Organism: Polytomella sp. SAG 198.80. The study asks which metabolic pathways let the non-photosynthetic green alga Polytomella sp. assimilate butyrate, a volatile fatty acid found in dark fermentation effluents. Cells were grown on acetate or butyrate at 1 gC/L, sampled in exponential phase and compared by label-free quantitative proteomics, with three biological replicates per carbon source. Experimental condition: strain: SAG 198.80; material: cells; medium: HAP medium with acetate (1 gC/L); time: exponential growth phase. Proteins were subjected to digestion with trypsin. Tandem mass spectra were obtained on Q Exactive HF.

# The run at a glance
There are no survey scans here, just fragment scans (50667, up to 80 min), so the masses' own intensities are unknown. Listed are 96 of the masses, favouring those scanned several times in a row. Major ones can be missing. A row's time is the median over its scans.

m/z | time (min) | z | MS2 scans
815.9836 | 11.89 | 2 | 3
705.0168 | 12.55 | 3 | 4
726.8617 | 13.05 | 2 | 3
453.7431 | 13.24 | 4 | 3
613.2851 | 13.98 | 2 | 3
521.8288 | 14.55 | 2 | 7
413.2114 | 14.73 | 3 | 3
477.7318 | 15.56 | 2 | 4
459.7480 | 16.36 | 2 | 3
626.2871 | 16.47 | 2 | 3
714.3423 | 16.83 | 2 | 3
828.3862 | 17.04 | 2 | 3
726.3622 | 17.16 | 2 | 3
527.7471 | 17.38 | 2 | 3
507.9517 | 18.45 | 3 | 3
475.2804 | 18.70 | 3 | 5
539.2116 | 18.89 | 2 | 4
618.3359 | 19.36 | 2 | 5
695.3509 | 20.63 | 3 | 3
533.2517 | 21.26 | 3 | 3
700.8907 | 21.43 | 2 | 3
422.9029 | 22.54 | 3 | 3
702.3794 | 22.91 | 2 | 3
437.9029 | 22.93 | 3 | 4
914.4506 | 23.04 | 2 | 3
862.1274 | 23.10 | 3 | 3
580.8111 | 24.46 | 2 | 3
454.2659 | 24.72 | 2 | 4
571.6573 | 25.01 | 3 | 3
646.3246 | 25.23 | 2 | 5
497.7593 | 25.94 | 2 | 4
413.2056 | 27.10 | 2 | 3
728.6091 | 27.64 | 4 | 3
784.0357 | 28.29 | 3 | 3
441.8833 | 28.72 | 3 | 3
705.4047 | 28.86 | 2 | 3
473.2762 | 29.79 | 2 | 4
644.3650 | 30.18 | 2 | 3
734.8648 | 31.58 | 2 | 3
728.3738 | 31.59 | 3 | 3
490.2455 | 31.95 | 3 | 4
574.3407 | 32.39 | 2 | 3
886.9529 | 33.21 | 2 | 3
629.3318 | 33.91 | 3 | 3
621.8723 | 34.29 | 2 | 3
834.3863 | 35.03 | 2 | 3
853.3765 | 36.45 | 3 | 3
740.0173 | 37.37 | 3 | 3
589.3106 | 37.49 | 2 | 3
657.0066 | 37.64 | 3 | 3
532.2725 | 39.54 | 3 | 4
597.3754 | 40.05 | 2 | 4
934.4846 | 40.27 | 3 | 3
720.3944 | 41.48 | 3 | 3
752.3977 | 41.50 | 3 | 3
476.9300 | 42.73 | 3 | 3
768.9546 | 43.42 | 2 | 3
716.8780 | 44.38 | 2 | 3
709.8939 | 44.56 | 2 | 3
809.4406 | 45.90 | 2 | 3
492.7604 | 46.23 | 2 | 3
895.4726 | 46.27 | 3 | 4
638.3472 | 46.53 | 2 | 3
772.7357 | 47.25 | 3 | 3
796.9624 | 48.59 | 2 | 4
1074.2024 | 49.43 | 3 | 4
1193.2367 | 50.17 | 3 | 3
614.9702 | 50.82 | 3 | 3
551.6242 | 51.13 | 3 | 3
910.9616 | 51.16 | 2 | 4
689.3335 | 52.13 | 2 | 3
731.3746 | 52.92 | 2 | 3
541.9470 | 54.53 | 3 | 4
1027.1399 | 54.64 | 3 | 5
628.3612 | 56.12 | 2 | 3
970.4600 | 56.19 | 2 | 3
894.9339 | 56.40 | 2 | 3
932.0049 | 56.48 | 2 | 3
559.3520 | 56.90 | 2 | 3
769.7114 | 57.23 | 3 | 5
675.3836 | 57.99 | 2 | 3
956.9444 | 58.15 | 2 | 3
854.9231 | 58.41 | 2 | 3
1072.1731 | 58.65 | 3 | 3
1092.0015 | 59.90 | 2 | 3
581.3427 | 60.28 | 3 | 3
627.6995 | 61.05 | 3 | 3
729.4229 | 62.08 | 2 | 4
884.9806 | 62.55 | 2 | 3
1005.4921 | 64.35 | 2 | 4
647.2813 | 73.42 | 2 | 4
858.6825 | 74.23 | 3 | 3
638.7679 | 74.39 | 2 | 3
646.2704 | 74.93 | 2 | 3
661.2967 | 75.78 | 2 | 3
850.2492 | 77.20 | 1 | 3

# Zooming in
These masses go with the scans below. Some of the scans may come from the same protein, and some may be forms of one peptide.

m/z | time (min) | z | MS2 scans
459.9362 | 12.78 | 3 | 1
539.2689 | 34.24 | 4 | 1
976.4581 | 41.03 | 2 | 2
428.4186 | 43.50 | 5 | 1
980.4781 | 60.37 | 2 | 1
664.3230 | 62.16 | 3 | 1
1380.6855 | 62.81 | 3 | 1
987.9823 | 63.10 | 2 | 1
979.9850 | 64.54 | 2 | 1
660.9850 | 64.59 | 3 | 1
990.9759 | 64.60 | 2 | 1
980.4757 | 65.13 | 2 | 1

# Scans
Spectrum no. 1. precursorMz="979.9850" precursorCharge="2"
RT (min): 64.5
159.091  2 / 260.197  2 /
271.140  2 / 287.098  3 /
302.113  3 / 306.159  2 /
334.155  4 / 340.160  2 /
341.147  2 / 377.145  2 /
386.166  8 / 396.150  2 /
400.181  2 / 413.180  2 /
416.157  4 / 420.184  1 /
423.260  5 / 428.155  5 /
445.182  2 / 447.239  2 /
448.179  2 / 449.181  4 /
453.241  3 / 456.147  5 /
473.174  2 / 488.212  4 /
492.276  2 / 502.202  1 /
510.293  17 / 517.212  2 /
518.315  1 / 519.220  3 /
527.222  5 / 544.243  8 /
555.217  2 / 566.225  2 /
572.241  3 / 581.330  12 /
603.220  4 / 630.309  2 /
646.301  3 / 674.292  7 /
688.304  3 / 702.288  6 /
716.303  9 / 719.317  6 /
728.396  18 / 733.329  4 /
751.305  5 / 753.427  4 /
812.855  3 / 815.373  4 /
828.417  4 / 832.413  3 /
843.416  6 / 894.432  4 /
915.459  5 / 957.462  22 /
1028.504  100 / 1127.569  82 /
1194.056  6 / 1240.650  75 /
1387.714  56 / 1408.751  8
Putative peptide: VGNDWFLVANDFASYLK
Confidence: 99%
Source protein: Alpha-1,4 glucan phosphorylase (PPAR00522_LOCUS10682, A0A7S0V133, Polytomella parva)
Peak identities: y2 = 260.197, y3 = 423.260, y4 = 510.293, y5 = 581.330, y6 = 728.396, y7 = 843.416, y8 = 957.462, y9 = 1028.504, y10 = 1127.569, y11 = 1240.650, y12 = 1387.714, b3 = 271.140, b4 = 386.166, b5 = 572.241, b6 = 719.317, b7 = 832.413, y4-H2O = 492.276, b5-NH3 = 555.217, b6-NH3 = 702.288, b7-NH3 = 815.373, int GND = 287.098, int DW = 302.113, int WF-CO = 306.159, int WF = 334.155, int NDF = 377.145, int VAND = 400.181, int NDW = 416.157, int WFL = 447.239, int ANDF = 448.179, int DWF = 449.181, int GNDW = 473.174, Imm-W = 159.091

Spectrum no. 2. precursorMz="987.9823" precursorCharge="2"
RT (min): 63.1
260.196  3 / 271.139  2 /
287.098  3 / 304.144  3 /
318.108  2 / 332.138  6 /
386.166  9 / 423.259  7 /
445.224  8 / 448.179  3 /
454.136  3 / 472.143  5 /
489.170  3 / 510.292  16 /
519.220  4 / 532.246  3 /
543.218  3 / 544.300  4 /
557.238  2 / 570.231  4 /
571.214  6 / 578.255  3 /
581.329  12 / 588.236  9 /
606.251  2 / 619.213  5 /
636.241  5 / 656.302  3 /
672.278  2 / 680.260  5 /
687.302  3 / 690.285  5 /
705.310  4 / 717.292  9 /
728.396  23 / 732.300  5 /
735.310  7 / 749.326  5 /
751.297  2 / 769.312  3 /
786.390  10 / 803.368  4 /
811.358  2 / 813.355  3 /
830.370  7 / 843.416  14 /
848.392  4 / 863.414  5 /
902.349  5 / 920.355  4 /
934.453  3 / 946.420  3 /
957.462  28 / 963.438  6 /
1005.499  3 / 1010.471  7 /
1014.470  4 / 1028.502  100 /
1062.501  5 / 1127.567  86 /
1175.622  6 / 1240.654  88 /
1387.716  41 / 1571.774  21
Relative to scan 1, this peptide measures about 15.99 Da heavier. The peaks in common include scan 1's y5, y6, y7, y8, y9, y10, y11 and y12. Moved by the same mass: that scan's b5 to 588.236, b6 to 735.310, b7 to 848.392.
Putative peptide: VGNDW[Oxidation]FLVANDFASYLK
Confidence: 90%
Source protein: Alpha-1,4 glucan phosphorylase (PPAR00522_LOCUS10682, A0A7S0V133, Polytomella parva)
Peak identities: y2 = 260.196, y3 = 423.259, y4 = 510.292, y5 = 581.329, y6 = 728.396, y7 = 843.416, y8 = 957.462, y9 = 1028.502, y10 = 1127.567, y11 = 1240.654, y12 = 1387.716, b3 = 271.139, b4 = 386.166, b5 = 588.236, b6 = 735.310, b7 = 848.392, y13-H2O = 1571.774, y13-H2O++ = 786.390, b5-H2O = 570.231, b5-NH3 = 571.214, b6-H2O = 717.292, int GND = 287.098, int DW[Oxidation] = 318.108, int ANDF = 448.179, int GNDW[Oxidation] = 489.170

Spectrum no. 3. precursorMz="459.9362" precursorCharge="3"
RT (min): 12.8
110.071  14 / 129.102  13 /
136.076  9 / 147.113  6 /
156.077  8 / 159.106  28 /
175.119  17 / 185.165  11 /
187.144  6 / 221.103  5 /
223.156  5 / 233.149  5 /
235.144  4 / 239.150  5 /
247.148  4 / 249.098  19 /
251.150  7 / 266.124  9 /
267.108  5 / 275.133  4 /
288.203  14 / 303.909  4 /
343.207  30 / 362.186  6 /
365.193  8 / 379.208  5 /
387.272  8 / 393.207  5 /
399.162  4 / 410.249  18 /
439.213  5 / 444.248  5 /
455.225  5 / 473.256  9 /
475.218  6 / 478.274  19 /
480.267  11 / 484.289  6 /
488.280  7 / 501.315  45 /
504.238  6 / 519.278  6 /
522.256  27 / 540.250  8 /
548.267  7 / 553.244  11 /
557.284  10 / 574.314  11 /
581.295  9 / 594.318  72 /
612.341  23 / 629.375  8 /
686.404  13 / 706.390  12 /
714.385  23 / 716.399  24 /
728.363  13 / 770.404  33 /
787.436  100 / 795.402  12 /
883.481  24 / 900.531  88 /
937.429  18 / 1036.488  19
Putative peptide: LVQHIASQNVIR
Confidence: 99%
Source protein: RCC1-like domain-containing protein (PPAR00522_LOCUS13999, A0A7S0V757, Polytomella parva)
Peak identities: y1 = 175.119, y2 = 288.203, y3 = 387.272, y4 = 501.315, y5 = 629.375, y6 = 716.399, y7 = 787.436, y8 = 900.531, b4 = 478.274, y4-NH3 = 484.289, y5-NH3 = 612.341, y7-NH3 = 770.404, y10-H2O++ = 574.314, a2 = 185.165, int HI-CO = 223.156, int HI = 251.150, int QH = 266.124, int VQH = 365.193, int QHI = 379.208, Imm-H = 110.071

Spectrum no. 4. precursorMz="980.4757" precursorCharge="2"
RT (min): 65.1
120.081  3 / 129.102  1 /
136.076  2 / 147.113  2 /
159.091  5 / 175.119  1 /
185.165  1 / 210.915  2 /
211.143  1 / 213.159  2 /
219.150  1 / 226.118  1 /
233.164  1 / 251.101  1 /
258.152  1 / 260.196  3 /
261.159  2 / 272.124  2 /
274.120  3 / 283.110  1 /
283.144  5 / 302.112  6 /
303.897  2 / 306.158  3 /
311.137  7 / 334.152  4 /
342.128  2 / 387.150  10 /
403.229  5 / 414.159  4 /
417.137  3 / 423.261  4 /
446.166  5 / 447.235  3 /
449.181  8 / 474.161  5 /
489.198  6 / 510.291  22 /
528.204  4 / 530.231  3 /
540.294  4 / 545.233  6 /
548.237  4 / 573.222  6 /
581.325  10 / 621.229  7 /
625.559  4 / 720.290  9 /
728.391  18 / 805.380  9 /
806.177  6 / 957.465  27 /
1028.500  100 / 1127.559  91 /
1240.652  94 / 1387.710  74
Against scan 1, this peptide measures about 0.98 Da heavier. Recurring here: that scan's y4, y5, y6, y8, y9, y10, y11 and y12. Moved by the same mass: that scan's b3 to 272.124, b4 to 387.150, b5 to 573.222, b6 to 720.290.
Putative peptide: VGN[Deamidated]DWFLVANDFASYLK
Confidence: 95%
Source protein: Alpha-1,4 glucan phosphorylase (PPAR00522_LOCUS10682, A0A7S0V133, Polytomella parva)
Peak identities: y1 = 147.113, y2 = 260.196, y3 = 423.261, y4 = 510.291, y5 = 581.325, y6 = 728.391, y8 = 957.465, y9 = 1028.500, y10 = 1127.559, y11 = 1240.652, y12 = 1387.710, b3 = 272.124, b4 = 387.150, b5 = 573.222, b6 = 720.290, a2 = 129.102, a5 = 545.233, int LV-CO = 185.165, int LV = 213.159, int FL-CO = 233.164, int SY = 251.101, int FL = 261.159, int DW-CO = 274.120, int DW = 302.112, int WF-CO = 306.158, int WF = 334.152, int N[Deamidated]DW = 417.137, int WFL = 447.235, int DWF = 449.181, int GN[Deamidated]DW = 474.161, Imm-F = 120.081, Imm-Y = 136.076, Imm-W = 159.091

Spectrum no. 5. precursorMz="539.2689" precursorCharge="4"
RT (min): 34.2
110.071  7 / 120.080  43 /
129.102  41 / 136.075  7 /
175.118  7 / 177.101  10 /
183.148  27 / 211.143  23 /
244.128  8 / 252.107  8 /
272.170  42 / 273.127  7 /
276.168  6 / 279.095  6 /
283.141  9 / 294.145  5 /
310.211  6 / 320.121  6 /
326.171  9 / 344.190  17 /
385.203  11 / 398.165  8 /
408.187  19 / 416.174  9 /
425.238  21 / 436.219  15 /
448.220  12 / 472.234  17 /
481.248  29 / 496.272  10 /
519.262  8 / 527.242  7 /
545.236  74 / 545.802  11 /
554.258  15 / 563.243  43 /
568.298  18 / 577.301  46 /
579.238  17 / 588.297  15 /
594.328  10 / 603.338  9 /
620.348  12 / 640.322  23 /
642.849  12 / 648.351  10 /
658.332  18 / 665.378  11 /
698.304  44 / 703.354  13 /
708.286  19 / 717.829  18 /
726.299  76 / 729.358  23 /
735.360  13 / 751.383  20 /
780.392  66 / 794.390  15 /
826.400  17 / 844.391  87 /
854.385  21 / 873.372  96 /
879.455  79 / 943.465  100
Putative peptide: FGDKDYFKPLVDAIHNM[Oxidation]K
Confidence: 99%
Source protein: Alpha-1,4 glucan phosphorylase (PPAR00522_LOCUS10682, A0A7S0V133, Polytomella parva)
Peak identities: y2 = 294.145, y3 = 408.187, y4++ = 273.127, y5 = 658.332, y6 = 729.358, y7 = 844.391, y8 = 943.465, y8++ = 472.234, y10++ = 577.301, y10+++ = 385.203, b3 = 320.121, b4 = 448.220, b5 = 563.243, b6 = 726.299, b7 = 873.372, y1-H2O = 129.102, y3-CH4SO = 344.190, y4-CH4SO = 481.248, y5-CH4SO = 594.328, y7-CH4SO = 780.392, y10-H2O++ = 568.298, b5-H2O = 545.236, b6-H2O = 708.286, a2 = 177.101, int PL-CO = 183.148, int PL = 211.143, int DK = 244.128, int HN = 252.107, int FK = 276.168, int DY = 279.095, int PLV = 310.211, int GDKD = 416.174, int PLVD = 425.238, int PLVDA = 496.272, int KDYF = 554.258, Imm-H = 110.071, Imm-F = 120.080, Imm-Y = 136.075

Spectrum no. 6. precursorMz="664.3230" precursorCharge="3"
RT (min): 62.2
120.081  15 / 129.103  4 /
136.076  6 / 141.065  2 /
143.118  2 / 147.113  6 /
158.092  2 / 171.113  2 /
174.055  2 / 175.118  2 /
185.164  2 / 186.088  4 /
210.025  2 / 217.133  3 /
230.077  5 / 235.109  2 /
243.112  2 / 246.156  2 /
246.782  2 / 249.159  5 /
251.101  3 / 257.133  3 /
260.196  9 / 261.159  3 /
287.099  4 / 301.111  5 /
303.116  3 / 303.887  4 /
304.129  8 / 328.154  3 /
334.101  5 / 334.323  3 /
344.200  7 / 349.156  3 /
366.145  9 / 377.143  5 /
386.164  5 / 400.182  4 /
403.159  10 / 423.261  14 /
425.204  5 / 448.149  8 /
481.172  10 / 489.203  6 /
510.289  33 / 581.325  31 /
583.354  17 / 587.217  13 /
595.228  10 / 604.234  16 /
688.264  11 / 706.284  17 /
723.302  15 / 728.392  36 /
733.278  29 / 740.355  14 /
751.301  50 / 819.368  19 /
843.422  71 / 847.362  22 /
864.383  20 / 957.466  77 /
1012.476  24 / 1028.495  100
Relative to scan 1, this peptide measures about 31.99 Da heavier. Recurring here: scan 1's y2, y3, y4, y5, y6, y7, y8 and y9. Moved by the same mass: that scan's b5 to 604.234, b6 to 751.301.
Putative peptide: VGNDW[Dioxidation]FLVANDFASYLK
Confidence: 90%
Source protein: Alpha-1,4 glucan phosphorylase (PPAR00522_LOCUS10682, A0A7S0V133, Polytomella parva)
Peak identities: y1 = 147.113, y2 = 260.196, y3 = 423.261, y4 = 510.289, y5 = 581.325, y6 = 728.392, y7 = 843.422, y8 = 957.466, y9 = 1028.495, b4 = 386.164, b5 = 604.234, b6 = 751.301, b7 = 864.383, b7-NH3 = 847.362, a2 = 129.103, a6 = 723.302, int VA-CO = 143.118, int AN-CO = 158.092, int VA = 171.113, int AN = 186.088, int ND = 230.077, int SY = 251.101, int FL = 261.159, int GND = 287.099, int AND = 301.111, int DW[Dioxidation] = 334.101, int W[Dioxidation]F = 366.145, int NDF = 377.143, int VAND = 400.182, int DW[Dioxidation]F = 481.172, Imm-F = 120.081, Imm-Y = 136.076

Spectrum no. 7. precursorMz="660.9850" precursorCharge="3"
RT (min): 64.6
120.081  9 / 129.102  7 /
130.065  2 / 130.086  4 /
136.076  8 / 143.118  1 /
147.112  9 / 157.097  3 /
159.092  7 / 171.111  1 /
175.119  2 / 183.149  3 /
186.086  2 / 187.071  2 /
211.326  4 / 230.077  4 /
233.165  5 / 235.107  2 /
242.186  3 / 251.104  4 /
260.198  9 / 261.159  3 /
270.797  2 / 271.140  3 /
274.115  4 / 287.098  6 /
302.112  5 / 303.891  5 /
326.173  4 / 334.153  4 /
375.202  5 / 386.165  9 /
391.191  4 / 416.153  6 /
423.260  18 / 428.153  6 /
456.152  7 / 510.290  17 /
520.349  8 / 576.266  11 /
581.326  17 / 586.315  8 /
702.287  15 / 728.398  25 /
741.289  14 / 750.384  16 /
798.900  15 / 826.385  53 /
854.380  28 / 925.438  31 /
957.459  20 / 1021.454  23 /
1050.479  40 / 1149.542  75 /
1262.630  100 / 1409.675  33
Compared with scan 1, the neutral mass is about 21.98 Da heavier. Recurring here: scan 1's b3, b4, y2, y3, y4, y5 and y6. Moved by the same mass: scan 1's y9 to 1050.479, y10 to 1149.542, y11 to 1262.630.
Putative peptide: VGNDWFLVANDFASYLK plus a sodium ion in place of a proton (+21.982 Da), site not determined
Confidence: 90%
Source protein: Alpha-1,4 glucan phosphorylase (PPAR00522_LOCUS10682, A0A7S0V133, Polytomella parva)
Peak identities: y1 = 147.112, y2 = 260.198, y3 = 423.260, y4 = 510.290, y5 = 581.326, y6 = 728.398, y9 = 1050.479, y10 = 1149.542, y11 = 1262.630, b2 = 157.097, b3 = 271.140, b4 = 386.165, y1-NH3 = 130.086, y2-H2O = 242.186, b6-NH3 = 702.287, a2 = 129.102, int VA-CO = 143.118, int VA = 171.111, int AN = 186.086, int ND = 230.077, int FL-CO = 233.165, int SY = 251.104, int FL = 261.159, int GND = 287.098, int DW = 302.112, int WF = 334.153, int NDW = 416.153, Imm-F = 120.081, Imm-Y = 136.076, Imm-W = 159.092

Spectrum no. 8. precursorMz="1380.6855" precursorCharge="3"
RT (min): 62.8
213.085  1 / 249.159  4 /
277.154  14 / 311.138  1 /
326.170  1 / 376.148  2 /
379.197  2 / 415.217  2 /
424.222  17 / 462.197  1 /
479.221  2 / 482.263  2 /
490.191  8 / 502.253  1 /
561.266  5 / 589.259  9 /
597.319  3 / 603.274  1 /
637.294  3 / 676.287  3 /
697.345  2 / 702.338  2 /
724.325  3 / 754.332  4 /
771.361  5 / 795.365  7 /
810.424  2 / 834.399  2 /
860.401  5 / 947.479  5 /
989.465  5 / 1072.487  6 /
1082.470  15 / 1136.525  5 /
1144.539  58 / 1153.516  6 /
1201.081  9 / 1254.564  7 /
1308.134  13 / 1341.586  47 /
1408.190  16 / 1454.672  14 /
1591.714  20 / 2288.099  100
Putative peptide: LYFLPDYNVSLAETIIPAAELSQHISTAGTEASGTSNMK
Confidence: 90%
Source protein: Alpha-1,4 glucan phosphorylase (PPAR00522_LOCUS10682, A0A7S0V133, Polytomella parva)
Peak identities: y4 = 479.221, y6 = 637.294, y7 = 724.325, y8 = 795.365, y11 = 1082.470, y12 = 1153.516, y13 = 1254.564, y14 = 1341.586, y15 = 1454.672, y16 = 1591.714, y17++ = 860.401, y23 = 2288.099, y23++ = 1144.539, y24++ = 1201.081, y26++ = 1308.134, y28++ = 1408.190, b2 = 277.154, b3 = 424.222, y4-NH3 = 462.197, a2 = 249.159, int PD = 213.085, int YF = 311.138, int LPD = 326.170, int PDY = 376.148, int LAET = 415.217, int PDYN = 490.191, int PDYNV = 589.259, int PDYNVS = 676.287

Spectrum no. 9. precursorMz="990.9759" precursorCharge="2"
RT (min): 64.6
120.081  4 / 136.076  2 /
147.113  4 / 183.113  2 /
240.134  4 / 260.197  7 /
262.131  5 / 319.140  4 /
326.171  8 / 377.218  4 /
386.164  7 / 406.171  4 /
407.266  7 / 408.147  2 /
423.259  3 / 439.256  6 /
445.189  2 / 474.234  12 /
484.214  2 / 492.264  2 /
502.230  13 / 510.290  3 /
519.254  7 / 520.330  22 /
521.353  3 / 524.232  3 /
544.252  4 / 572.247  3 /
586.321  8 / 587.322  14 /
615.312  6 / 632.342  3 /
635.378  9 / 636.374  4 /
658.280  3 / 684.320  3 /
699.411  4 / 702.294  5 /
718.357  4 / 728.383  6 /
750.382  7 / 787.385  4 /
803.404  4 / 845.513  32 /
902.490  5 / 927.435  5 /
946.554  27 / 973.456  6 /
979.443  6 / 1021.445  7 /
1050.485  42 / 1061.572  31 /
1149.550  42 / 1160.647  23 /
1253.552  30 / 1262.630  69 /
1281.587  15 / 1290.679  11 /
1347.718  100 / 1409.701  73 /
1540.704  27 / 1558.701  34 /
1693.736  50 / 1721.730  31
Same neutral mass as scan 7, in a different charge state and at about the same time. The peaks in common include scan 7's b4, y1, y2, y3, y4, y9, y10 and y11.
Putative peptide: VGNDWFLVANDFASYLK + a sodium ion in place of a proton (+21.982 Da) (site open)
Confidence: 90%
Source protein: Alpha-1,4 glucan phosphorylase (PPAR00522_LOCUS10682, A0A7S0V133, Polytomella parva)
Peak identities: y1 = 147.113, y2 = 260.197, y3 = 423.259, y4 = 510.290, y8 = 979.443, y9 = 1050.485, y10 = 1149.550, y11 = 1262.630, y12 = 1409.701, b4 = 386.164, b5 = 572.247, b11 = 1253.552, b14 = 1558.701, b6-NH3 = 702.294, a5 = 544.252, Imm-F = 120.081, Imm-Y = 136.076

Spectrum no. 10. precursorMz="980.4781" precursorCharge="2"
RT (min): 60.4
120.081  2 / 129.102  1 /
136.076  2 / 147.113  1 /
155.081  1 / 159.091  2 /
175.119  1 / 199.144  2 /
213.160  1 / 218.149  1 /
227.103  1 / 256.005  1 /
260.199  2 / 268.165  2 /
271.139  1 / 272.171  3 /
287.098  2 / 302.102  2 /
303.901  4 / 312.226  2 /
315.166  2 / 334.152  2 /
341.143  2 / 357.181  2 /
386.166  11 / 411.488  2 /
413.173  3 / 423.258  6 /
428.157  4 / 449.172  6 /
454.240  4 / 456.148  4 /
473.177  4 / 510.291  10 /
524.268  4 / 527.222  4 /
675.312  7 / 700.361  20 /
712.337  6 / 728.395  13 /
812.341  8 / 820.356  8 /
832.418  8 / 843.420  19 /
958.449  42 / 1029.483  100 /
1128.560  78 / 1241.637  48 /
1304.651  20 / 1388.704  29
The same precursor as scan 4, but 5 min earlier. A modification may sit on another residue here, which would move the fragments between the two sites. Recurring here: scan 4's y1, y2, y3, y4 and y6.
Putative peptide: VGNDWFLVAN[Deamidated]DFASYLK
Confidence: 99%
Source protein: Alpha-1,4 glucan phosphorylase (PPAR00522_LOCUS10682, A0A7S0V133, Polytomella parva)
Peak identities: y1 = 147.113, y2 = 260.199, y3 = 423.258, y4 = 510.291, y6 = 728.395, y7 = 843.420, y8 = 958.449, y9 = 1029.483, y10 = 1128.560, y11 = 1241.637, y12 = 1388.704, b3 = 271.139, b4 = 386.166, a2 = 129.102, int LV = 213.160, int GND = 287.098, int WF = 334.152, int GNDW = 473.177, Imm-F = 120.081, Imm-Y = 136.076, Imm-W = 159.091

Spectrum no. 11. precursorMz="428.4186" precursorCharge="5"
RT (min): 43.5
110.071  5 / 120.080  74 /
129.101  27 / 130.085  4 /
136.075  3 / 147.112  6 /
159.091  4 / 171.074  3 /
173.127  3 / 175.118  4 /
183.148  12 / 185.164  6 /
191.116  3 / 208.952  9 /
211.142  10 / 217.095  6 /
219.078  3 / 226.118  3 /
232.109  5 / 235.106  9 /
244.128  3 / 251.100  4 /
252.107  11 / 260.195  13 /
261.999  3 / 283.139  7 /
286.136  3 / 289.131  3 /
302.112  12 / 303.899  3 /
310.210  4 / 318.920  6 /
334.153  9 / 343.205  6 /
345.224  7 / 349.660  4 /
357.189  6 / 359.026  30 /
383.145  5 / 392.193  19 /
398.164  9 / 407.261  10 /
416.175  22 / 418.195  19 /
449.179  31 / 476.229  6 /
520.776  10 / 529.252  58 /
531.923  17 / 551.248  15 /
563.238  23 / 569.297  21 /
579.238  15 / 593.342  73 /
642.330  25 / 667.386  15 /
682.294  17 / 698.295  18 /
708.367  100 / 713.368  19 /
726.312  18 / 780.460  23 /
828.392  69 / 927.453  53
Compared with scan 5, this peptide measures about 15.99 Da lighter. The peaks in common include scan 5's b5 and b6. Moved by the same mass, divided by the ion's charge: scan 5's y3 to 392.193, y5 to 642.330, y6 to 713.368, y7 to 828.392, y10++ to 569.297.
Putative peptide: FGDKDYFKPLVDAIHNMK
Confidence: 99%
Source protein: Alpha-1,4 glucan phosphorylase (PPAR00522_LOCUS10682, A0A7S0V133, Polytomella parva)
Peak identities: y1 = 147.112, y3 = 392.193, y4 = 529.252, y5 = 642.330, y6 = 713.368, y6++ = 357.189, y7 = 828.392, y8 = 927.453, y9++ = 520.776, y10++ = 569.297, b5 = 563.238, b6 = 726.312, y1-H2O = 129.101, y1-NH3 = 130.085, b3-H2O = 302.112, int PL-CO = 183.148, int PL = 211.142, int DK = 244.128, int HN = 252.107, int VDA = 286.136, int PLV = 310.210, int HNM = 383.145, int GDKD = 416.175, Imm-H = 110.071, Imm-F = 120.080, Imm-Y = 136.075

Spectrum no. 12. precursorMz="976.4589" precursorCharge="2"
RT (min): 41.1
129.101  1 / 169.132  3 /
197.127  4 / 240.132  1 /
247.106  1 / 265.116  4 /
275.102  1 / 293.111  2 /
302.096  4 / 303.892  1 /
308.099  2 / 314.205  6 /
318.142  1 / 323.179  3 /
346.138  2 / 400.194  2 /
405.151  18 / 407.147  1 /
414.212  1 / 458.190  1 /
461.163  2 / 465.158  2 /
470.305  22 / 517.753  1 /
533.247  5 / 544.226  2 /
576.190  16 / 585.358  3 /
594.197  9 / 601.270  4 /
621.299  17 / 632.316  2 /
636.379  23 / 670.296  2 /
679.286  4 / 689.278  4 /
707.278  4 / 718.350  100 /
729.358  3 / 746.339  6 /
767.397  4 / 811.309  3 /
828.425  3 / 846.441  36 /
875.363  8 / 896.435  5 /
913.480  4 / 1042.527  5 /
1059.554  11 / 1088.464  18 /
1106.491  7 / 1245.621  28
Putative peptide: EYADDIWNVKPC[Trioxidation]RPVV
Confidence: 90%
Source protein: Alpha-1,4 glucan phosphorylase (PPAR00522_LOCUS10682, A0A7S0V133, Polytomella parva)
Peak identities: y3 = 314.205, y4 = 470.305, y5 = 621.299, y6 = 718.350, y7 = 846.441, y9 = 1059.554, y10 = 1245.621, b2 = 293.111, b5 = 594.197, b6 = 707.278, y9-NH3 = 1042.527, b2-H2O = 275.102, b3-H2O = 346.138, b4-H2O = 461.163, b5-H2O = 576.190, b6-H2O = 689.278, b9-H2O = 1088.464, a2 = 265.116, a6 = 679.286, int PV-CO = 169.132, int PV = 197.127, int ADD = 302.096, int C[Trioxidation]R = 308.099, int WNV = 400.194, int PC[Trioxidation]R = 405.151, int IWN = 414.212, int YADD = 465.158, int KPC[Trioxidation]R = 533.247, int PC[Trioxidation]RPV = 601.270

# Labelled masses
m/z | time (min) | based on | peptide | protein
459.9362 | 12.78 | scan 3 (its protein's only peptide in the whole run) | LVQHIASQNVIR | RCC1-like domain-containing protein (A0A7S0V757) (rests on one peptide)
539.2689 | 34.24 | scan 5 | FGDKDYFKPLVDAIHNM[Oxidation]K | Alpha-1,4 glucan phosphorylase (A0A7S0V133)
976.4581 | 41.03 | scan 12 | EYADDIWNVKPC[Trioxidation]RPVV | Alpha-1,4 glucan phosphorylase (A0A7S0V133)
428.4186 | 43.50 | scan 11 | FGDKDYFKPLVDAIHNMK | Alpha-1,4 glucan phosphorylase (A0A7S0V133)
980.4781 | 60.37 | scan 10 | VGNDWFLVAN[Deamidated]DFASYLK | Alpha-1,4 glucan phosphorylase (A0A7S0V133)
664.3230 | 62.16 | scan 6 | VGNDW[Dioxidation]FLVANDFASYLK | Alpha-1,4 glucan phosphorylase (A0A7S0V133)
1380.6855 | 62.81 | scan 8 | LYFLPDYNVSLAETIIPAAELSQHISTAGTEASGTSNMK | Alpha-1,4 glucan phosphorylase (A0A7S0V133)
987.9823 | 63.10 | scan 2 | VGNDW[Oxidation]FLVANDFASYLK | Alpha-1,4 glucan phosphorylase (A0A7S0V133)
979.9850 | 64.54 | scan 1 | VGNDWFLVANDFASYLK | Alpha-1,4 glucan phosphorylase (A0A7S0V133)
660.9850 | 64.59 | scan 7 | VGNDWFLVANDFASYLK, carrying a sodium ion in place of a proton (+21.982 Da) at an undetermined site | Alpha-1,4 glucan phosphorylase (A0A7S0V133)
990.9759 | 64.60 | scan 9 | VGNDWFLVANDFASYLK with a sodium ion in place of a proton (+21.982 Da); the site is not settled | Alpha-1,4 glucan phosphorylase (A0A7S0V133)
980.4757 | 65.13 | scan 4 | VGN[Deamidated]DWFLVANDFASYLK | Alpha-1,4 glucan phosphorylase (A0A7S0V133)

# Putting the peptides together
- Scans 1, 2, 4, 5, 6, 7, 8, 9, 10, 11 and 12: 4 peptides of Alpha-1,4 glucan phosphorylase (PPAR00522_LOCUS10682, A0A7S0V133, Polytomella parva). These scans cover residues 689-727, 793-827 and 864-879 of its 879 residues.